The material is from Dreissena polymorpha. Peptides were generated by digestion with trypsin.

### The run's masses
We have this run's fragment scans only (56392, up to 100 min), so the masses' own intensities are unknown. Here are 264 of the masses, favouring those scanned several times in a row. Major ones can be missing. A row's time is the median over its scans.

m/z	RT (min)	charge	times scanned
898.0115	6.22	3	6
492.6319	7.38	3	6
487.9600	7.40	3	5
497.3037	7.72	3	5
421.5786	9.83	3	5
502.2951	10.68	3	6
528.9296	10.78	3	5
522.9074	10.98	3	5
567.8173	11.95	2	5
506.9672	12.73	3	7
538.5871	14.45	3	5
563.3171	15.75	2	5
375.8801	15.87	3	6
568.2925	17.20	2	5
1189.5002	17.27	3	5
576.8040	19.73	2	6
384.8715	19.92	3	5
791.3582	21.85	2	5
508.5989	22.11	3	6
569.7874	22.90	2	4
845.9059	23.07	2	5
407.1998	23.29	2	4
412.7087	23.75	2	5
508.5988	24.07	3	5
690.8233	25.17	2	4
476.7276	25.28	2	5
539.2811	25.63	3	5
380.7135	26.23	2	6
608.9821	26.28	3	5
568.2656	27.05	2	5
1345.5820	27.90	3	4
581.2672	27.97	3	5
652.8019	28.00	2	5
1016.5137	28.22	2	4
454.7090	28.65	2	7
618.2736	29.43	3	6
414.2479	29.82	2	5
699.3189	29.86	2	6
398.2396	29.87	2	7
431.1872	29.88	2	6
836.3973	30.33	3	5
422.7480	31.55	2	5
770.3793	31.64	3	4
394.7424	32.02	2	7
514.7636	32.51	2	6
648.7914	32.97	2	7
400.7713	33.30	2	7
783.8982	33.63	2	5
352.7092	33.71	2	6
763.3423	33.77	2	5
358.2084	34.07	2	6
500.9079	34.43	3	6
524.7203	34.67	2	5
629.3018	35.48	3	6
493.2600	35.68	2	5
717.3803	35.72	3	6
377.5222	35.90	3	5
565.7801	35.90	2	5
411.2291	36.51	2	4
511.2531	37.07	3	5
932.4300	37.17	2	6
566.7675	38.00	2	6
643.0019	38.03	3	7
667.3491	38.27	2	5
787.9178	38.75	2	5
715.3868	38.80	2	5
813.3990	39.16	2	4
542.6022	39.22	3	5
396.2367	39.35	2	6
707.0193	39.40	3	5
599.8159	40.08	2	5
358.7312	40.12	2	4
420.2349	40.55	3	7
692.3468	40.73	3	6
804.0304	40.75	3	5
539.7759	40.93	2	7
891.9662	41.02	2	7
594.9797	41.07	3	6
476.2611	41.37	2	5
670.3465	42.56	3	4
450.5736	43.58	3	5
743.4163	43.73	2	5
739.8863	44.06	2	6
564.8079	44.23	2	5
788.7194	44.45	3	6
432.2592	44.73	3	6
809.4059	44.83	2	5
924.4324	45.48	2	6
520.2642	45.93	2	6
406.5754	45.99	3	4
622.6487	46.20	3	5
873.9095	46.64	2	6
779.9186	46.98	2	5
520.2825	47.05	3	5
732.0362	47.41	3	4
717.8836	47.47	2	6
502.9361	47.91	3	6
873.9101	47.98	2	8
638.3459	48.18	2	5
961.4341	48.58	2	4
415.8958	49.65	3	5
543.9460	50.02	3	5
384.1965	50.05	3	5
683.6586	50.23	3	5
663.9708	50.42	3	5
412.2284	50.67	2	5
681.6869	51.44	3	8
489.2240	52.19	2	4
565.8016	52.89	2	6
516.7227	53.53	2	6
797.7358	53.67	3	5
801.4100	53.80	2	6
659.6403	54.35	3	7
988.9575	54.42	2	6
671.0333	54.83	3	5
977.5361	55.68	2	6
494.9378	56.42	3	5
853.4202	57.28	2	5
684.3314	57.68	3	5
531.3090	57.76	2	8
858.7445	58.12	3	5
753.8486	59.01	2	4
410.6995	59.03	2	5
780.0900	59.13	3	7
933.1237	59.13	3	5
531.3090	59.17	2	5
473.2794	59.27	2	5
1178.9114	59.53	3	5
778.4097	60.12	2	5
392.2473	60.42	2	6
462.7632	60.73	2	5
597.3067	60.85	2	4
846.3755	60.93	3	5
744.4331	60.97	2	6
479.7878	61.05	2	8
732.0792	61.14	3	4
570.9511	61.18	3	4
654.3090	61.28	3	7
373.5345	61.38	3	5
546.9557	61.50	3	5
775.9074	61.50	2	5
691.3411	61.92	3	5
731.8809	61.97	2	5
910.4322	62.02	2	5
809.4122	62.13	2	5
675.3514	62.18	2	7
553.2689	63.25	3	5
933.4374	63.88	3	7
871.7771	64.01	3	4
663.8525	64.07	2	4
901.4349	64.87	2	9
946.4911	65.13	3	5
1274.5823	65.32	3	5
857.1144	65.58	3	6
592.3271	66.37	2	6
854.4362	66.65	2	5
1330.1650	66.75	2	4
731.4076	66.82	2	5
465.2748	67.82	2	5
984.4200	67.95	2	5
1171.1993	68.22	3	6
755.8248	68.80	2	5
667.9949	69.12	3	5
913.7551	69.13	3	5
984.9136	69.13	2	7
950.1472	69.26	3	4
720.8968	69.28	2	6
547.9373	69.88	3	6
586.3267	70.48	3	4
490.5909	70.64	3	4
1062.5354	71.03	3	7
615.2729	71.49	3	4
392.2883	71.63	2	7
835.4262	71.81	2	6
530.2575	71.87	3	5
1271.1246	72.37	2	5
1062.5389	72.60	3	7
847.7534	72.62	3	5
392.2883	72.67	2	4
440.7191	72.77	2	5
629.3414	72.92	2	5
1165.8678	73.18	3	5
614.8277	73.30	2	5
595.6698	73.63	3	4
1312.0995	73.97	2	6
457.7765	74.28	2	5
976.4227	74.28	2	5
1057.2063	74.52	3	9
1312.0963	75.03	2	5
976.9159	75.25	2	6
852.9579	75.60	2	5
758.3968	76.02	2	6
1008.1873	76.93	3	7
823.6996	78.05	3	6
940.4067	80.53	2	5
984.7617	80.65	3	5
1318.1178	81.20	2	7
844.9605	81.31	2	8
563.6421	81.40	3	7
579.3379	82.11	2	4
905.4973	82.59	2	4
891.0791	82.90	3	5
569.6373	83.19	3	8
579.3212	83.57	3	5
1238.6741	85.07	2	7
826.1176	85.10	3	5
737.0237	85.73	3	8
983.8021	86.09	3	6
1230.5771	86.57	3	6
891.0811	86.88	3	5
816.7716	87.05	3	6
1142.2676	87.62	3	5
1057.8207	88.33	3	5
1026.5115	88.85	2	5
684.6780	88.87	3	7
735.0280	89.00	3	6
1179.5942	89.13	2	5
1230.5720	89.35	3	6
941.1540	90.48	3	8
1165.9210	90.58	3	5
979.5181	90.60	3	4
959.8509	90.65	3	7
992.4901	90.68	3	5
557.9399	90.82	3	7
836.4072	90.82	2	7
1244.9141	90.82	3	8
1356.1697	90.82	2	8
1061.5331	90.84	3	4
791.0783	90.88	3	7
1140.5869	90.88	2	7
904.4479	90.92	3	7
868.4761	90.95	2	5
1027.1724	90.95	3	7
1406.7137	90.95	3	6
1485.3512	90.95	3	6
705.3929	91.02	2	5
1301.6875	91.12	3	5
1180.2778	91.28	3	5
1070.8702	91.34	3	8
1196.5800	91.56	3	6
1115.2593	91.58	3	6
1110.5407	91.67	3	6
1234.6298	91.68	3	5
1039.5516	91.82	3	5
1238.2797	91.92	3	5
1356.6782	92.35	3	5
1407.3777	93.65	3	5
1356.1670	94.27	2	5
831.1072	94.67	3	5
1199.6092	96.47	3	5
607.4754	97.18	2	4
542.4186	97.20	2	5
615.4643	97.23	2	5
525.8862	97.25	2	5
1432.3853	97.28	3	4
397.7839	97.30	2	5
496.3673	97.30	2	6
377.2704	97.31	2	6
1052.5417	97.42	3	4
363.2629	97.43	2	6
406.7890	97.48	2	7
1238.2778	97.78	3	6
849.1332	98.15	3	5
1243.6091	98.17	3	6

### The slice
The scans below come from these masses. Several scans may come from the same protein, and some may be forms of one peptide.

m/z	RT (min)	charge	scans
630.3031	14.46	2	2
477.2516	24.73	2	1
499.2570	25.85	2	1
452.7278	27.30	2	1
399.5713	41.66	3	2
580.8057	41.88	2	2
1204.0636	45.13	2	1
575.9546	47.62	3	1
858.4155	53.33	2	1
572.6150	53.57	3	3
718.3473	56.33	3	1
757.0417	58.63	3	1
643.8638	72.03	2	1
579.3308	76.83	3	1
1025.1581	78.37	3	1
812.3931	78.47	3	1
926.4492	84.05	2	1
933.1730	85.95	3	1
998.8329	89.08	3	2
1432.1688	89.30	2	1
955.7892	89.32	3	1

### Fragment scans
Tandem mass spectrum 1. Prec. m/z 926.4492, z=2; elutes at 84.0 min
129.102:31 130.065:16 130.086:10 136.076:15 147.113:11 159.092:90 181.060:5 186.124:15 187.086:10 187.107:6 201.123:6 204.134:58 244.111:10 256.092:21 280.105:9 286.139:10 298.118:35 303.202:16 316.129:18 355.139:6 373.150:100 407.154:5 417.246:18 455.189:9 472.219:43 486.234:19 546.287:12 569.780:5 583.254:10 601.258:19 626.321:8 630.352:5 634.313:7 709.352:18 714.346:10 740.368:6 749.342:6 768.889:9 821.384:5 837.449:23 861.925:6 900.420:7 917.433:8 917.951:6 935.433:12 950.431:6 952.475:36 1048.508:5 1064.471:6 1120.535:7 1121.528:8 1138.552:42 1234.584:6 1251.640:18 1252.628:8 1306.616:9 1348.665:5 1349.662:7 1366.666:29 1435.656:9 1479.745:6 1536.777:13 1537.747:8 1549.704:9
Identified fragments:
ion	m/z
y1-H2O+	129.102
y1-NH3+	130.086
Imm-Y	136.076
y1+	147.113
Imm-W	159.092
y2-H2O+	186.124
y2-NH3+	187.107
y2+	204.134
internal GLD	286.139
b2-H2O+	298.118
y3+	303.202
b2+	316.129
b3-H2O+	355.139
b3+	373.150
internal YEN	407.154
y4+	417.246
internal WGLD	472.219
b4+	486.234
y5+	546.287
y9++	569.780
b5-H2O+	583.254
b5+	601.258
y10++	626.321
y6+	709.352
b6+	714.346
y13++	768.889
y7+	837.449
y14++	861.925
b7+	900.420
precursor-H2O++	917.433
y8+	952.475
y9-H2O+	1120.535
y9-NH3+	1121.528
y9+	1138.552
y10+	1251.640
b10+	1306.616
y11-H2O+	1348.665
y11-H2O+ isotope	1349.662
y11+	1366.666
b11+	1435.656
y12+	1479.745
y13+	1536.777
b12+	1549.704
Suggested sequence: (+42.01)-SWGLDLWDKYENVGK
Certainty: confident, 99%
Protein: Formin-binding protein 1-like (DPMN_154553, A0A9D4FR11)

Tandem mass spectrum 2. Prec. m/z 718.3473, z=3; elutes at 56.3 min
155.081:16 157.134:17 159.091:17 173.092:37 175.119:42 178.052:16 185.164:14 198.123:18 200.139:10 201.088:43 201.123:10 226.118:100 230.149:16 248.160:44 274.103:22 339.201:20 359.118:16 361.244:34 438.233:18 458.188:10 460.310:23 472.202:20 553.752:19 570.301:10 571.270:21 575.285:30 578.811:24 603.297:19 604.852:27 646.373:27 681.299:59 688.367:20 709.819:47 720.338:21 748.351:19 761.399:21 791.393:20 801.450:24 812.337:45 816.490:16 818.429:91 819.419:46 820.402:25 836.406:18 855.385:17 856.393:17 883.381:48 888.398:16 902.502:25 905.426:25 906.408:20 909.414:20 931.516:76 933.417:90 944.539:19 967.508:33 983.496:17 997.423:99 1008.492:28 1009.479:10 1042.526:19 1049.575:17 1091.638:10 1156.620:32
Identified fragments:
ion	m/z
b3-H2O++	201.088
y2-H2O+	230.149
y2+	248.160
internal PQL	339.201
internal GDAD	359.118
y3+	361.244
y4+	460.310
y11-NH3++	570.301
y11++	578.811
y6+	646.373
b5+	681.299
y7+	761.399
b6+	812.337
y8+	818.429
a7+	855.385
a7+ isotope	856.393
b7+	883.381
b16-NH3++	888.398
y9+	931.516
b8-CH4SO+	933.417
b8+	997.423
y10-NH3+	1042.526
y11+	1156.620
Suggested sequence: M(+15.99)RDVYMANPQLGDADVLTK
Certainty: fairly confident, 95%
Protein: Formin-binding protein 1-like (DPMN_154553, A0A9D4FR11)
Further peaks fit a co-eluting peptide: AEADFTLIHYAGK, 2+, precursor 718.37. Ions: y4+ 438.233, b7+ 748.351, y8+ 902.502, y9+ 1049.575

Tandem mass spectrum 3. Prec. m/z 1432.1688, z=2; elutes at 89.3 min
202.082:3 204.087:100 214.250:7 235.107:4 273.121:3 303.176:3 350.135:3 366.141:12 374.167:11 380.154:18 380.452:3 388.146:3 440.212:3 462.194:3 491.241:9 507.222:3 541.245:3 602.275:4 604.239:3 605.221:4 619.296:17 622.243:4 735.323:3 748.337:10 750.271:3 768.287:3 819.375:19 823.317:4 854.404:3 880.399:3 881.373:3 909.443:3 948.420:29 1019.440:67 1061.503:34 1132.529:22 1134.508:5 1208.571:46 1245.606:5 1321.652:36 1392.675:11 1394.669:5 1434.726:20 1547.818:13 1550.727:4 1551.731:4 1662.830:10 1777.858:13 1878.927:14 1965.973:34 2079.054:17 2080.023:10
Identified fragments:
ion	m/z
internal SN	202.082
b2+	235.107
internal ASN	273.121
y2+	303.176
internal ADY	350.135
internal SNAD	388.146
y4+	491.241
b5+	507.222
y5-NH3+	602.275
b6-H2O+	604.239
b6-NH3+	605.221
y5+	619.296
b6+	622.243
y6+	748.337
b7-NH3+	768.287
y7+	819.375
b8-NH3+	881.373
y8+	948.420
y9+	1061.503
y10+	1208.571
y11+	1321.652
y12+	1434.726
y13+	1547.818
y14+	1662.830
y15+	1777.858
y16+	1878.927
y17+	1965.973
y18+	2079.054
Suggested sequence: YASNADYLSTDDLLLFLEAEQGMQR
Certainty: fairly confident, 90%
Protein: Phosphoinositide phospholipase C (DPMN_018335, A0A9D4S899)

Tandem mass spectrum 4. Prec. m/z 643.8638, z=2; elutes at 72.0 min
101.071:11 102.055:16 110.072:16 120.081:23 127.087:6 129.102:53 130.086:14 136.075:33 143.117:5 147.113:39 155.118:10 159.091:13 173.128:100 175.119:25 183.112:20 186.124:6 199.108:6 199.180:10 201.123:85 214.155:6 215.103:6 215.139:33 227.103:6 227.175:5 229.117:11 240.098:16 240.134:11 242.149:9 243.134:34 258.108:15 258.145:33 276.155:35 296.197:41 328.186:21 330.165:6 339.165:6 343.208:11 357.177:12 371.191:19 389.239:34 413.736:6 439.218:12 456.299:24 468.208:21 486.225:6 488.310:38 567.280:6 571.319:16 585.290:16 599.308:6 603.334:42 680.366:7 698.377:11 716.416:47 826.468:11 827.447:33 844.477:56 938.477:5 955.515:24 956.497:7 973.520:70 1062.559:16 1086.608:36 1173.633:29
Identified fragments:
ion	m/z
Imm-Q	101.071
Imm-E	102.055
y1-H2O+	129.102
y1-NH3+	130.086
y1+	147.113
a2+	173.128
b2-H2O+	183.112
b2+	201.123
internal QL-CO	214.155
internal DV	215.103
internal LE-CO	215.139
internal LD	229.117
internal EQ-H2O	240.098
internal QL	242.149
internal LE	243.134
internal EQ	258.108
y2-H2O+	258.145
y2+	276.155
b3-H2O+	296.197
internal LDV	328.186
internal SLE	330.165
internal QLD	357.177
internal LEQ	371.191
y3+	389.239
y7-H2O++	413.736
y4+	488.310
y5+	603.334
y6+	716.416
y7-H2O+	826.468
y7-NH3+	827.447
y7+	844.477
y8-H2O+	955.515
y8-NH3+	956.497
y8+	973.520
y9+	1086.608
y10+	1173.633
Suggested sequence: LSLEQLDVIEK
Certainty: confident, 99%
Protein: a variant or close relative of Dipeptidase (DPMN_063759, A0A9D4CBJ7)

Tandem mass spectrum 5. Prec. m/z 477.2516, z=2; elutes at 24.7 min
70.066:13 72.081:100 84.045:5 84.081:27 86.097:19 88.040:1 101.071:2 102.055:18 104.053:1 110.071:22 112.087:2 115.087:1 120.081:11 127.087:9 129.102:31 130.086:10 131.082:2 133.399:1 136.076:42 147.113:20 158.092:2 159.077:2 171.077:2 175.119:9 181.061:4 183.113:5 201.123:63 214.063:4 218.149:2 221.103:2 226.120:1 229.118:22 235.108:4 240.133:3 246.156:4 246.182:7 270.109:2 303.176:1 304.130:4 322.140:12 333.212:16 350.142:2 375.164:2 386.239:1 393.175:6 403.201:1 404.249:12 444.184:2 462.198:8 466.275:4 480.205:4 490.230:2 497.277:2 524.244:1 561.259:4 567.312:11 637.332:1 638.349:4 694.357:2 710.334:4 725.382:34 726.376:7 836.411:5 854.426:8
Identified fragments:
ion	m/z
Imm-V	72.081
Imm-E-H2O	84.045
Imm-K-NH3	84.081
Imm-E	102.055
y1-H2O+	129.102
y1-NH3+	130.086
internal SA-CO	131.082
Imm-Y	136.076
y1+	147.113
internal SA	159.077
a2+	201.123
b2+	229.118
internal AY	235.108
y2+	246.182
internal SAY-H2O	304.130
internal SAY	322.140
y3+	333.212
y4-H2O+	386.239
internal SAYA	393.175
y4+	404.249
y5+	567.312
y6+	638.349
y7+	725.382
y8-H2O+	836.411
y8+	854.426
Suggested sequence: VESAYASVK
Certainty: confident, 99%
Protein: Tumor protein D54 (DPMN_069809, A0A9D3Z1V7)

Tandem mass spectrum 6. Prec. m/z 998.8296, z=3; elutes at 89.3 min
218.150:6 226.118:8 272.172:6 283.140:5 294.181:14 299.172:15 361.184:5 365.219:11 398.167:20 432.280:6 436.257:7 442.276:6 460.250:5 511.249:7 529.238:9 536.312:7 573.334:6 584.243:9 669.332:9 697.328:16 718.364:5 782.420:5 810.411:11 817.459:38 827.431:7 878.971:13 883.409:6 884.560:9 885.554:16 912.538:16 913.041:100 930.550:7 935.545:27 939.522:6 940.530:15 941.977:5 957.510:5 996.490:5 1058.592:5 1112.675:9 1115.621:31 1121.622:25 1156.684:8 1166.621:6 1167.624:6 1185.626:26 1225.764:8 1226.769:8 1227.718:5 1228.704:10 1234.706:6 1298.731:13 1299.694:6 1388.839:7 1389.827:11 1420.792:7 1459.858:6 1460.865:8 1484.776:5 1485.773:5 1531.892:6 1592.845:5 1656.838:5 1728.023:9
Identified fragments:
ion	m/z
b3+	299.172
y3+	361.184
y4+	460.250
internal PPGNY	529.238
y5+	573.334
y7+	817.459
y16++	878.971
y8-H2O+	912.538
y8+	930.550
y9+	1058.592
y10+	1115.621
y11+	1228.704
Suggested sequence: NALYFAC(+57.02)FYSPPGNYIGQLPFIVGER via the M+1 peak
Certainty: fairly confident, 90%
Protein: SCP domain-containing protein (DPMN_187403, A0A9D4DN97)

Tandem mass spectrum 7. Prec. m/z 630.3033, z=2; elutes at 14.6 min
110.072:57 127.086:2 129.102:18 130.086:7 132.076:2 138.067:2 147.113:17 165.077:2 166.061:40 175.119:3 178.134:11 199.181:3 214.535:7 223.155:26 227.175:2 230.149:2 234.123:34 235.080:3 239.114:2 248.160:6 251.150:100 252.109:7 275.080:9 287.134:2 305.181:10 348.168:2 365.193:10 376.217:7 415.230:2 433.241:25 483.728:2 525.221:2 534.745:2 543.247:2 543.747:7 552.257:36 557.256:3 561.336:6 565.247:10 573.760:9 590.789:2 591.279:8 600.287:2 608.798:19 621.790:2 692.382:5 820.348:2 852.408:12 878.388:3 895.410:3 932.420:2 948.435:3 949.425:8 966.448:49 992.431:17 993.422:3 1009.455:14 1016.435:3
Identified fragments:
ion	m/z
Imm-H	110.072
y1-H2O+	129.102
y1-NH3+	130.086
y1+	147.113
a2+	223.155
y2-H2O+	230.149
y2+	248.160
b2+	251.150
internal HN	252.109
internal NC(+57.02)	275.080
internal GAGT	287.134
y3+	305.181
b3-NH3+	348.168
b3+	365.193
y4+	376.217
y5-H2O+	415.230
y5+	433.241
b4+	525.221
b10++	557.256
y10-NH3++	565.247
y10++	573.760
precursor-NH3++	621.790
y8-NH3+	878.388
y8+	895.410
y9-NH3+	992.431
y9+	1009.455
Suggested sequence: LHNC(+57.02)MK(+43.01)GAGTK
Certainty: tentative, 60%
Runners-up: anything else [tentative, 40%]
Protein: Annexin (DPMN_055249, A0A9D4HQH4), if the peptide is right

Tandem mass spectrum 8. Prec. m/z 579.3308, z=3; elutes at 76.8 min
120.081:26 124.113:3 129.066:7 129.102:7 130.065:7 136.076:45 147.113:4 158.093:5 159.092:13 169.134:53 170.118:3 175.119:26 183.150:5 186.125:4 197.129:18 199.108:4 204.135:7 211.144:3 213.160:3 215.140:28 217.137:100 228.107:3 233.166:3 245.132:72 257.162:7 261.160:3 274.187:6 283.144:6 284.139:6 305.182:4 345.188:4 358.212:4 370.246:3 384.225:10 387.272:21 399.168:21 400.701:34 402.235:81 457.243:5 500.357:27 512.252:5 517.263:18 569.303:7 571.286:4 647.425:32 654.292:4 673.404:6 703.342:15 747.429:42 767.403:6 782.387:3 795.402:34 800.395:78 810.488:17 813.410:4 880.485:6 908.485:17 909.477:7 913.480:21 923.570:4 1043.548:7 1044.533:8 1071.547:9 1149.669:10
Identified fragments:
ion	m/z
Imm-F	120.081
Imm-Y	136.076
y1-NH3+	158.093
y1+	175.119
a2+	215.140
y2-NH3+	257.162
y2+	274.187
internal STR	345.188
y3-NH3+	370.246
y3+	387.272
y4+	500.357
b5-H2O+	569.303
y5+	647.425
y12++	747.429
b7-H2O+	795.402
y6+	810.488
b7+	813.410
b8-H2O+	908.485
b8-NH3+	909.477
y7+	923.570
b9-H2O+	1071.547
y9+	1149.669
Suggested sequence: EISTRPEIYFLLVR
Certainty: confident, 99%
Protein: Phosphoinositide phospholipase C (DPMN_018335, A0A9D4S899)

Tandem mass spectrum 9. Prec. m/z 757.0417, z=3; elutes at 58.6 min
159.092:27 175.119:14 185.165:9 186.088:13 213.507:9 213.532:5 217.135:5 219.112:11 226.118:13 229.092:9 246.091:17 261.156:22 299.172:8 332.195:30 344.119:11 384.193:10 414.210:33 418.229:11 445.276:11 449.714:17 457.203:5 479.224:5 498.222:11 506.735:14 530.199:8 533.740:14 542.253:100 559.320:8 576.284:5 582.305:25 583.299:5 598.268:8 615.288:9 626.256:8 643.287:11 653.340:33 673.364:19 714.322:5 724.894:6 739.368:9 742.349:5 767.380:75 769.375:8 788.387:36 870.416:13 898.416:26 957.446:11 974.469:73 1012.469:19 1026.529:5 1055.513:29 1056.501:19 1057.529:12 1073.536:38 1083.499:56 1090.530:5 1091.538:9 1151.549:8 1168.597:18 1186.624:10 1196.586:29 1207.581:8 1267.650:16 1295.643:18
Identified fragments:
ion	m/z
Imm-W	159.092
internal AN	186.088
internal NN	229.092
internal NM	246.091
y2+	261.156
internal NAL	299.172
y3+	332.195
internal DNN	344.119
b7++	384.193
b3+	414.210
y4+	445.276
b8++	449.714
internal DNNI	457.203
y8-NH3++	479.224
b9-NH3++	498.222
b9++	506.735
internal WDNN	530.199
b10-NH3++	533.740
b10++	542.253
y5+	559.320
b5+	582.305
b6+	653.340
y6+	673.364
b7+	767.380
y7+	788.387
b8+	898.416
y8-NH3+	957.446
y8+	974.469
b9+	1012.469
y9-NH3+	1056.501
y9+	1073.536
b10+	1083.499
y10+	1186.624
b11+	1196.586
a12+	1267.650
b12+	1295.643
Suggested sequence: RQEPAANMNALVWDNNIANK
Certainty: confident, 99%
Protein: SCP domain-containing protein (DPMN_187403, A0A9D4DN97)

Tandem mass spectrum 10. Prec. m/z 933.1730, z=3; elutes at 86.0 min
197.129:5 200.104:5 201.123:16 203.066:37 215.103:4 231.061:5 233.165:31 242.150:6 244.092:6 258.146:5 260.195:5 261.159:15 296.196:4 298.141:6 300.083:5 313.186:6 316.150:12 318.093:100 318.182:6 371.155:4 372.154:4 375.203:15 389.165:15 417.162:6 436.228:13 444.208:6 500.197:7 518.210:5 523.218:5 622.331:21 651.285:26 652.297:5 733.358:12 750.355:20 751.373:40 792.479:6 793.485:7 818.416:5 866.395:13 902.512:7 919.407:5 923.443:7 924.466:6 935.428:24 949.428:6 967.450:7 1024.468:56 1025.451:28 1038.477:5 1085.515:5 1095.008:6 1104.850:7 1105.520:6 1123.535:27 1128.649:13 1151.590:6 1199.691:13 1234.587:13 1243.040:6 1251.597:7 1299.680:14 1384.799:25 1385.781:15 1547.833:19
Identified fragments:
ion	m/z
a2+	233.165
y2+	260.195
b2+	261.159
b3+	375.203
b8+	818.416
y10+	1128.649
y11+	1199.691
y13+	1384.799
y14+	1547.833
Suggested sequence: FLNADSVAIGFLYGQAVEEVNKGLIK via the M+2 peak
Certainty: fairly confident, 85%
Runners-up: anything else [doubtful, 15%]
Protein: Sorting nexin-27 (DPMN_110973, A0A9D4KD14)

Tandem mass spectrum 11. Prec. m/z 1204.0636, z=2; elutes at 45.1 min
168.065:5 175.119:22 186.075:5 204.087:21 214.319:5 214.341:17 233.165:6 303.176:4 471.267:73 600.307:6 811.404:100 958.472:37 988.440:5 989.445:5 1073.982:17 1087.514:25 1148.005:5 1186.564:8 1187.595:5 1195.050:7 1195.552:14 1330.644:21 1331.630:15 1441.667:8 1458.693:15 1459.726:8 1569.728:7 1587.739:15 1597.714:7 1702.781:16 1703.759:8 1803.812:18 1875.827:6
Identified fragments:
ion	m/z
y1+	175.119
a2+	233.165
y2+	303.176
y4+	471.267
y5+	600.307
y7+	811.404
y8+	958.472
y19++	1073.982
y9+	1087.514
precursor-H2O++	1195.050
precursor-NH3++	1195.552
y11+	1330.644
y12-NH3+	1441.667
y12+	1458.693
y13-H2O+	1569.728
y13+	1587.739
y15+	1803.812
Suggested sequence: IFGNTATDEQKDEFPNEPAQR
Certainty: confident, 99%
Protein: Formin-binding protein 1-like (DPMN_154553, A0A9D4FR11)

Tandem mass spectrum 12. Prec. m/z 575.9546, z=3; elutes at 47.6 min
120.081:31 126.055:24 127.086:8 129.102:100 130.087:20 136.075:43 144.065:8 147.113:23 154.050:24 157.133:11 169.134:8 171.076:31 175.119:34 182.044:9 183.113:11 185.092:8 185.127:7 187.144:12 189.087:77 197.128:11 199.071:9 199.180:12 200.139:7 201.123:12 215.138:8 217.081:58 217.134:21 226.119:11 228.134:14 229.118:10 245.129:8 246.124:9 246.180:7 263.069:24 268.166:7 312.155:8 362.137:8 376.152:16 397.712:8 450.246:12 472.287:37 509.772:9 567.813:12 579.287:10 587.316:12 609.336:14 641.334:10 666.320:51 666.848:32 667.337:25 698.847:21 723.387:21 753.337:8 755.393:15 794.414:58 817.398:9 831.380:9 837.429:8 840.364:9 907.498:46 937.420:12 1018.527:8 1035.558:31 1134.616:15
Identified fragments:
ion	m/z
Imm-F	120.081
y1+	175.119
a2+	189.087
b2-H2O+	199.071
internal VQ-CO	200.139
internal ID-CO	201.123
b2+	217.081
internal VQ	228.134
internal ID	229.118
internal DM(+15.99)	263.069
b3-H2O+	312.155
internal DM(+15.99)V	362.137
internal IDM(+15.99)	376.152
y6++	397.712
y3+	450.246
y8-NH3++	509.772
y9++	567.813
y4+	579.287
y10-CH4SO++	609.336
y10++	641.334
y5+	666.320
y11-CH4SO++	666.848
y11++	698.847
y12-CH4SO++	723.387
y12++	755.393
y6+	794.414
y7+	907.498
y8-NH3+	1018.527
y8+	1035.558
y9+	1134.616
Suggested sequence: SEIDM(+15.99)VQIKSEFQR
Certainty: confident, 99%
Protein: Annexin (DPMN_055249, A0A9D4HQH4)

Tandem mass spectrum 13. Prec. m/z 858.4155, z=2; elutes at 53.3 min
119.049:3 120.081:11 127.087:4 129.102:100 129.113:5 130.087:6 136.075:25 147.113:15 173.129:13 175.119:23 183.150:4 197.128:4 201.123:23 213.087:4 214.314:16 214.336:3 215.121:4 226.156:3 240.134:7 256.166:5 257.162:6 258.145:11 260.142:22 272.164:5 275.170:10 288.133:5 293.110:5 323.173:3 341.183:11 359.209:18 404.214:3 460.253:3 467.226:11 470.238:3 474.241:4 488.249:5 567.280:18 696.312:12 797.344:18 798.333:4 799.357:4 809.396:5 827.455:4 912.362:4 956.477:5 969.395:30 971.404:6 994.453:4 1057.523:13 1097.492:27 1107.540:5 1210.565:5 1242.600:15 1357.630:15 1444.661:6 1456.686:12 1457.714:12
Identified fragments:
ion	m/z
Imm-F	120.081
Imm-R	129.113
Imm-Y	136.075
a2+	173.129
y1+	175.119
b2+	201.123
b3+	272.164
b4-H2O+	341.183
b9++	460.253
y3+	467.226
b5-H2O+	488.249
y7+	797.344
y8+	912.362
y9+	969.395
y10+	1097.492
y11+	1210.565
y12+	1357.630
y13+	1444.661
Suggested sequence: SLASFIKGDTGGDYER
Certainty: confident, 99%
Protein: Annexin (DPMN_055249, A0A9D4HQH4)

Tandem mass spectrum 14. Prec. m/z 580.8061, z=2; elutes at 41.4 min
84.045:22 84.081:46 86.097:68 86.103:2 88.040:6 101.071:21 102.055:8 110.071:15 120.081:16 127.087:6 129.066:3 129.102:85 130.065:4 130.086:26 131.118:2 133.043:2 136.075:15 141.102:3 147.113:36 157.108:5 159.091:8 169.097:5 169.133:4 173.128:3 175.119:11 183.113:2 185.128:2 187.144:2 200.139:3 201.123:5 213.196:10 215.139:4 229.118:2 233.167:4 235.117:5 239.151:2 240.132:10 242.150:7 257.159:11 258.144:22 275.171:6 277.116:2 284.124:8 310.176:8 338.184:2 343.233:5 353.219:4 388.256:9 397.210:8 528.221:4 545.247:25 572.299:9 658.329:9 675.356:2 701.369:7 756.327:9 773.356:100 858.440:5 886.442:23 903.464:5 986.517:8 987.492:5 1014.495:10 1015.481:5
Identified fragments:
ion	m/z
Imm-Q-NH3	84.045
Imm-K-NH3	84.081
Imm-L/I	86.097
Imm-D	88.040
Imm-Q	101.071
y1-H2O+	129.102
y1-NH3+	130.086
y1+	147.113
Imm-W	159.091
internal DL-CO	201.123
internal DL	229.118
internal LQ	242.150
y2-H2O+	257.159
y2-NH3+	258.144
y2+	275.171
y3+	388.256
b4-NH3+	528.221
b4+	545.247
precursor-NH3++	572.299
b5+	658.329
b6-NH3+	756.327
b6+	773.356
b7+	886.442
b8+	1014.495
Suggested sequence: RWSDLDLQK
Certainty: confident, 99%
Protein: Dipeptidase (DPMN_063759, A0A9D4CBJ7)

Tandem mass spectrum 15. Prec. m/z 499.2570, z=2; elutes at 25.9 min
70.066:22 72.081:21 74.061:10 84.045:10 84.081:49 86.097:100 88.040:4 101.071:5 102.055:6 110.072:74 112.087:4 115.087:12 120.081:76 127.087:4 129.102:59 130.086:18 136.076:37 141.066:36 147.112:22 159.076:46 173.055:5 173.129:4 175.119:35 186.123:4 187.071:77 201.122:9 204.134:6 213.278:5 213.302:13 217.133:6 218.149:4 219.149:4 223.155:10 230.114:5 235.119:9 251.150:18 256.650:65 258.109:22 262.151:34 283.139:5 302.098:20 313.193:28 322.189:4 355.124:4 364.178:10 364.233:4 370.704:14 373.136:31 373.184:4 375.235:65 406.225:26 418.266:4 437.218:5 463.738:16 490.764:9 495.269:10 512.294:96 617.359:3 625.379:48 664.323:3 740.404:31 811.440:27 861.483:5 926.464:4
Identified fragments:
ion	m/z
Imm-L/I	86.097
Imm-D	88.040
Imm-H	110.072
Imm-R-NH3	112.087
a2+	159.076
internal LS-CO	173.129
y1+	175.119
b2+	187.071
internal LS	201.122
internal IH-CO	223.155
a3+	230.114
internal IH	251.150
y4++	256.650
b3+	258.109
y2+	262.151
internal DAD	302.098
y5++	313.193
b4-H2O+	355.124
internal IHL	364.233
y6++	370.704
b4+	373.136
y3+	375.235
y7++	406.225
internal ADIH	437.218
y8++	463.738
y4-NH3+	495.269
y4+	512.294
y5+	625.379
y6+	740.404
y7+	811.440
y8+	926.464
Suggested sequence: ADADIHLSR
Certainty: confident, 99%
Protein: Formin-binding protein 1-like (DPMN_154553, A0A9D4FR11)

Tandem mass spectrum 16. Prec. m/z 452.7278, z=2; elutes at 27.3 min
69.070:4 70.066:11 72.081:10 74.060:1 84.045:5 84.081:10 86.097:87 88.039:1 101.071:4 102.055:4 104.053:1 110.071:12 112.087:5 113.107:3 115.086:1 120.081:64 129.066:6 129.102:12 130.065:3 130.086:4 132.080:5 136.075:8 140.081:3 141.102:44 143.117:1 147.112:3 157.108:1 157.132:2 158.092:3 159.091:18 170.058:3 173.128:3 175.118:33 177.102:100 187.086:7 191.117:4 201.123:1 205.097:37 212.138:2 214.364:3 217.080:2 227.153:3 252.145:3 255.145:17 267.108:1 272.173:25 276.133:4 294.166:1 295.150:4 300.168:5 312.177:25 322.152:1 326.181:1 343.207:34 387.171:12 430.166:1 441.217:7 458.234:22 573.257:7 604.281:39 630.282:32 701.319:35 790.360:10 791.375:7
Identified fragments:
ion	m/z
Imm-P	70.066
Imm-E-H2O	84.045
Imm-L/I	86.097
Imm-D	88.039
Imm-E	102.055
Imm-R-NH3	112.087
Imm-F	120.081
y1-H2O+	157.108
y1-NH3+	158.092
y1+	175.118
a2+	177.102
b2-H2O+	187.086
b2+	205.097
y2-NH3+	255.145
y2+	272.173
y3-NH3+	326.181
y3+	343.207
y4+	458.234
Suggested sequence: GFELDAPR
Certainty: leaning, 65%
Runners-up: anything else [doubtful, 35%]
Protein: EGF-like domain-containing protein (DPMN_023821, A0A9D4LNL7), if the peptide is right

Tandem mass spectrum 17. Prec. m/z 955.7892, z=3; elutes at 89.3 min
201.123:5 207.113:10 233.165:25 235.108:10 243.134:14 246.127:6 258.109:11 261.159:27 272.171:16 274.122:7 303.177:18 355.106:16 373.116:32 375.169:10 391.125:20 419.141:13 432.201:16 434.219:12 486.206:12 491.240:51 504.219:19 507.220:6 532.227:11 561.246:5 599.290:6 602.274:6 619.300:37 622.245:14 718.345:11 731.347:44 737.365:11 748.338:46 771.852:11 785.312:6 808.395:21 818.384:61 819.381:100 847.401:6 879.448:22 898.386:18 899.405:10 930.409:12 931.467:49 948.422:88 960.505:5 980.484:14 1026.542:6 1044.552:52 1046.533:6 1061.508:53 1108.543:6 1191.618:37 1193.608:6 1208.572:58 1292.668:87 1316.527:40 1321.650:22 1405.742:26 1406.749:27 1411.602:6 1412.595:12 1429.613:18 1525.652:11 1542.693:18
Identified fragments:
ion	m/z
internal LS	201.123
a2+	207.113
internal LF-CO	233.165
b2+	235.108
internal LE	243.134
y4++	246.127
internal EQ	258.109
internal LF	261.159
y2+	303.177
internal STDD	419.141
y3+	434.219
y4+	491.240
b5+	507.220
y5-NH3+	602.274
y5+	619.300
b6+	622.245
y6+	748.338
b7+	785.312
y7+	819.381
b8+	898.386
y8-H2O+	930.409
y8+	948.422
y9+	1061.508
y10+	1208.572
b12+	1316.527
y11+	1321.650
b13-H2O+	1411.602
b13-NH3+	1412.595
b13+	1429.613
b14-NH3+	1525.652
b14+	1542.693
Suggested sequence: YASNADYLSTDDLLLFLEAEQGMQR via the M+2 peak
Certainty: confident, 99%
Protein: Phosphoinositide phospholipase C (DPMN_018335, A0A9D4S899)

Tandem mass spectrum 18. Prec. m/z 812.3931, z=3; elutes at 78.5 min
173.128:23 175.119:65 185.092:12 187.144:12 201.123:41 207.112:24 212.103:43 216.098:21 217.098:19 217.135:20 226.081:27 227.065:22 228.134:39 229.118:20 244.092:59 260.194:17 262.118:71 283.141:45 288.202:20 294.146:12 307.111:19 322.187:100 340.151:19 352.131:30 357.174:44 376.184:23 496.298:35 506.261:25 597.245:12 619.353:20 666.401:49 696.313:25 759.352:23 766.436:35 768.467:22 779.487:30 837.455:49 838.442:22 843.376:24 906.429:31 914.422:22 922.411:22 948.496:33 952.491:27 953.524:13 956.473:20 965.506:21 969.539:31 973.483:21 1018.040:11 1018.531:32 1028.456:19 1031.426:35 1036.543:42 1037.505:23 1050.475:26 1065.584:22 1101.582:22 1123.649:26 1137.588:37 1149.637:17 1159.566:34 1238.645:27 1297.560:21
Identified fragments:
ion	m/z
y2+	260.194
internal FLD	376.184
y4+	506.261
y5+	619.353
b6+	759.352
y7+	837.455
b7+	922.411
y8-NH3+	948.496
b16-H2O++	956.473
y8+	965.506
y9-H2O+	1018.531
y9+	1036.543
b8+	1050.475
y10+	1137.588
y11+	1238.645
Suggested sequence: KKEEEDYQFTTAQAFLDMLK
Certainty: fairly confident, 90%
Protein: Formin-binding protein 1-like (DPMN_154553, A0A9D4FR11)

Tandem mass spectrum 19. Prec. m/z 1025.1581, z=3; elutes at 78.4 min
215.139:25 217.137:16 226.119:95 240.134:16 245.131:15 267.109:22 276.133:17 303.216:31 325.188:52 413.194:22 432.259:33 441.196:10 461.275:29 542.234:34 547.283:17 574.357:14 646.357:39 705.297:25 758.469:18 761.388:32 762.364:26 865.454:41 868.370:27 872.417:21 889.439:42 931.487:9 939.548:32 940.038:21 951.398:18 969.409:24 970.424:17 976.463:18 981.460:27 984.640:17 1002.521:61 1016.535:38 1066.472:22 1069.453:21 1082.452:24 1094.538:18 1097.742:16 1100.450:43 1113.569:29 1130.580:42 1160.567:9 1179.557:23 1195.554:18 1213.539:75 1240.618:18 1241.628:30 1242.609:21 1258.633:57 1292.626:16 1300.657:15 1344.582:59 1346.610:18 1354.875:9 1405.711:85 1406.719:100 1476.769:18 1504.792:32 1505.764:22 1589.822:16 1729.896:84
Identified fragments:
ion	m/z
internal ML-CO	217.137
internal PQ	226.119
internal ML	245.131
internal HE	267.109
b2+	276.133
y2+	303.216
internal PQV	325.188
b3+	413.194
y3+	432.259
b4+	542.234
y4+	547.283
y5+	646.357
b5+	705.297
y6+	761.388
y14++	865.454
b6+	868.370
y7-NH3+	872.417
y7+	889.439
b7-H2O+	951.398
b7+	969.409
y8+	1002.521
b8-H2O+	1082.452
y18-H2O++	1094.538
b8+	1100.450
y9-NH3+	1113.569
y9+	1130.580
b9+	1213.539
y10-H2O+	1240.618
y10-NH3+	1241.628
y10+	1258.633
b10+	1344.582
y11+	1405.711
y11+ isotope	1406.719
y12+	1504.792
y14+	1729.896
Suggested sequence: FQHEYYTMLMPQVFQQLQDVDEKR
Certainty: confident, 99%
Protein: Formin-binding protein 1-like (DPMN_154553, A0A9D4FR11)

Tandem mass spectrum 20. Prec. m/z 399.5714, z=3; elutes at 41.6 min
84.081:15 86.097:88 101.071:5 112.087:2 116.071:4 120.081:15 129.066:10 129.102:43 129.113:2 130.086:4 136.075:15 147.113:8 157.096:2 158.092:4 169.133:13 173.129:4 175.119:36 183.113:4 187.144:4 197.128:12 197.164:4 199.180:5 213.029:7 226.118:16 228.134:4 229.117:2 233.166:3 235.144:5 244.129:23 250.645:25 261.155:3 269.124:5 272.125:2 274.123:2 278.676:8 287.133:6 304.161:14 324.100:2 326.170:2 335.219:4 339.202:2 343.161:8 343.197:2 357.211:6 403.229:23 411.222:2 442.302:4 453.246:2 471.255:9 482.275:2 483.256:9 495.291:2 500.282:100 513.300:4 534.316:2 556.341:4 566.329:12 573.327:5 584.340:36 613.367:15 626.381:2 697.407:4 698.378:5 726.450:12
Identified fragments:
ion	m/z
Imm-K-NH3	84.081
Imm-L/I	86.097
Imm-R-NH3	112.087
a1+	129.102
Imm-R	129.113
b1+	157.096
y1-NH3+	158.092
y1+	175.119
a2+	244.129
b2+	272.125
internal ALEP	411.222
b4-H2O+	453.246
b4+	471.255
a5+	556.341
b5-H2O+	566.329
b5+	584.340
y5+	613.367
y6+	726.450
Suggested sequence: (+43.01)-LDKALEPIVR
Certainty: tentative, 55%
Runners-up: LDK(+43.01)ALEPIVR [doubtful, 15%]; anything else [doubtful, 30%]
Positional isomers that this scan does not fully resolve.
Protein: Uncharacterized protein (DPMN_170192, A0A9D4DXX4), if the peptide is right

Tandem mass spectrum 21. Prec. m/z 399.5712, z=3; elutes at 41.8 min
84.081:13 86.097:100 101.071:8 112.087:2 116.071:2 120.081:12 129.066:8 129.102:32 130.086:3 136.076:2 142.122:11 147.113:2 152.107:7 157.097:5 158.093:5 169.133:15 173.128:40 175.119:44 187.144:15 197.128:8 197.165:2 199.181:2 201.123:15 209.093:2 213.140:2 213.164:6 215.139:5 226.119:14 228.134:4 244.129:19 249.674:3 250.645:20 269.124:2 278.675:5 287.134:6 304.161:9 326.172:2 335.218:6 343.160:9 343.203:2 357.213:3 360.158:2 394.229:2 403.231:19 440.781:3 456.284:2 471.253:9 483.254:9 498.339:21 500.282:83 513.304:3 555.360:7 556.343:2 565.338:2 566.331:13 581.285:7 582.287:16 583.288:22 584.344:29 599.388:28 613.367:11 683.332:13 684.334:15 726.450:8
Identified fragments: -
Suggested sequence: no peptide assigned

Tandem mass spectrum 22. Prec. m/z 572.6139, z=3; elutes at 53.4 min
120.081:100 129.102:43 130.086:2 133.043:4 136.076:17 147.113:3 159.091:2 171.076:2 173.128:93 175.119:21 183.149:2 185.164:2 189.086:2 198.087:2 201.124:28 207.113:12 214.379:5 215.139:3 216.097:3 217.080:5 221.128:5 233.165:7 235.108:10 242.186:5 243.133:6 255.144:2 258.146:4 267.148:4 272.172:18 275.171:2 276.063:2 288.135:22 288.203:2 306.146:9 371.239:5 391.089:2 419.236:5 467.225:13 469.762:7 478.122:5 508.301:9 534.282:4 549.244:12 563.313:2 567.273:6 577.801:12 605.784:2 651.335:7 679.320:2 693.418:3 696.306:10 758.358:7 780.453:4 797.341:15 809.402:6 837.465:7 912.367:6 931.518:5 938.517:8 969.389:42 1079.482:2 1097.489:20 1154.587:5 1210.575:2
Same neutral mass as scan 13, in a different charge state and at about the same time. The peaks in common include that scan's b2+, y1+, y3+, y7+, y8+, y9+, y10+ and y11+.
Identified fragments:
ion	m/z
Imm-F	120.081
Imm-Y	136.076
a2+	173.128
y1+	175.119
internal DT-CO	189.086
internal TGG-H2O	198.087
b2+	201.124
internal SF-CO	207.113
internal TGG	216.097
internal DT	217.080
internal SF	235.108
internal IK	242.186
internal ASF-H2O	288.135
internal ASF	306.146
y3+	467.225
y10++	549.244
y11++	605.784
y12++	679.320
y14++	758.358
y7+	797.341
y8+	912.367
y9+	969.389
y10-H2O+	1079.482
y10+	1097.489
y11+	1210.575
Suggested sequence: SLASFIKGDTGGDYER
Certainty: confident, 99%
Protein: Annexin (DPMN_055249, A0A9D4HQH4)

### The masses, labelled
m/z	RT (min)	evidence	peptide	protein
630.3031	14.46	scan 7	LHNC(+57.02)MK(+43.01)GAGTK (uncertain)	Annexin (A0A9D4HQH4), if the peptide is right
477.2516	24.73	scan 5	VESAYASVK	Tumor protein D54 (A0A9D3Z1V7)
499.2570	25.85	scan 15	ADADIHLSR	Formin-binding protein 1-like (A0A9D4FR11)
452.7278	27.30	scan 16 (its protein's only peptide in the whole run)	GFELDAPR (uncertain)	EGF-like domain-containing protein (A0A9D4LNL7), if the peptide is right (rests on one peptide)
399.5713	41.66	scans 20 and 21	(+43.01)-LDKALEPIVR (uncertain)	Uncharacterized protein (A0A9D4DXX4), if the peptide is right
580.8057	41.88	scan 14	RWSDLDLQK	Dipeptidase (A0A9D4CBJ7)
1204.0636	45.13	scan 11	IFGNTATDEQKDEFPNEPAQR	Formin-binding protein 1-like (A0A9D4FR11)
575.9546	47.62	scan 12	SEIDM(+15.99)VQIKSEFQR	Annexin (A0A9D4HQH4)
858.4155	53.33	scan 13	SLASFIKGDTGGDYER	Annexin (A0A9D4HQH4)
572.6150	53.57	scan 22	SLASFIKGDTGGDYER	Annexin (A0A9D4HQH4)
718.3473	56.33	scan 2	M(+15.99)RDVYMANPQLGDADVLTK	Formin-binding protein 1-like (A0A9D4FR11)
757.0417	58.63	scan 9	RQEPAANMNALVWDNNIANK	SCP domain-containing protein (A0A9D4DN97)
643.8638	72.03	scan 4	LSLEQLDVIEK	a variant or close relative of Dipeptidase (A0A9D4CBJ7)
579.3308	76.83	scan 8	EISTRPEIYFLLVR	Phosphoinositide phospholipase C (A0A9D4S899)
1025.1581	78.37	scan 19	FQHEYYTMLMPQVFQQLQDVDEKR	Formin-binding protein 1-like (A0A9D4FR11)
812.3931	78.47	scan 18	KKEEEDYQFTTAQAFLDMLK	Formin-binding protein 1-like (A0A9D4FR11)
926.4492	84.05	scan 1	(+42.01)-SWGLDLWDKYENVGK	Formin-binding protein 1-like (A0A9D4FR11)
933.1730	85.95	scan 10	FLNADSVAIGFLYGQAVEEVNKGLIK via the M+2 peak	Sorting nexin-27 (A0A9D4KD14)
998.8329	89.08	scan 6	NALYFAC(+57.02)FYSPPGNYIGQLPFIVGER via the M+1 peak	SCP domain-containing protein (A0A9D4DN97)
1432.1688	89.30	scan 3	YASNADYLSTDDLLLFLEAEQGMQR	Phosphoinositide phospholipase C (A0A9D4S899)
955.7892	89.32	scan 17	YASNADYLSTDDLLLFLEAEQGMQR via the M+2 peak	Phosphoinositide phospholipase C (A0A9D4S899)

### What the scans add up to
- Scans 1, 2, 11, 15, 18 and 19: 6 peptides of Formin-binding protein 1-like (DPMN_154553, A0A9D4FR11). These scans cover residues 2-16, 57-76, 156-164, 198-221, 334-354 and 398-416 of its 578 residues.
- Scans 3, 8 and 17: 2 peptides of Phosphoinositide phospholipase C (DPMN_018335, A0A9D4S899). These scans cover residues 45-83 of its 187 residues.
- Scans 4 and 14: 2 peptides of Dipeptidase (DPMN_063759, A0A9D4CBJ7) or of its close relatives.
- Scans 6 and 9: 2 peptides of SCP domain-containing protein (DPMN_187403, A0A9D4DN97). These scans cover residues 43-62 and 153-178 of its 200 residues.
- Scans 12, 13 and 22: 2 peptides of Annexin (DPMN_055249, A0A9D4HQH4). These scans cover residues 277-290 and 295-310 of its 319 residues. Scan 7 may belong here too.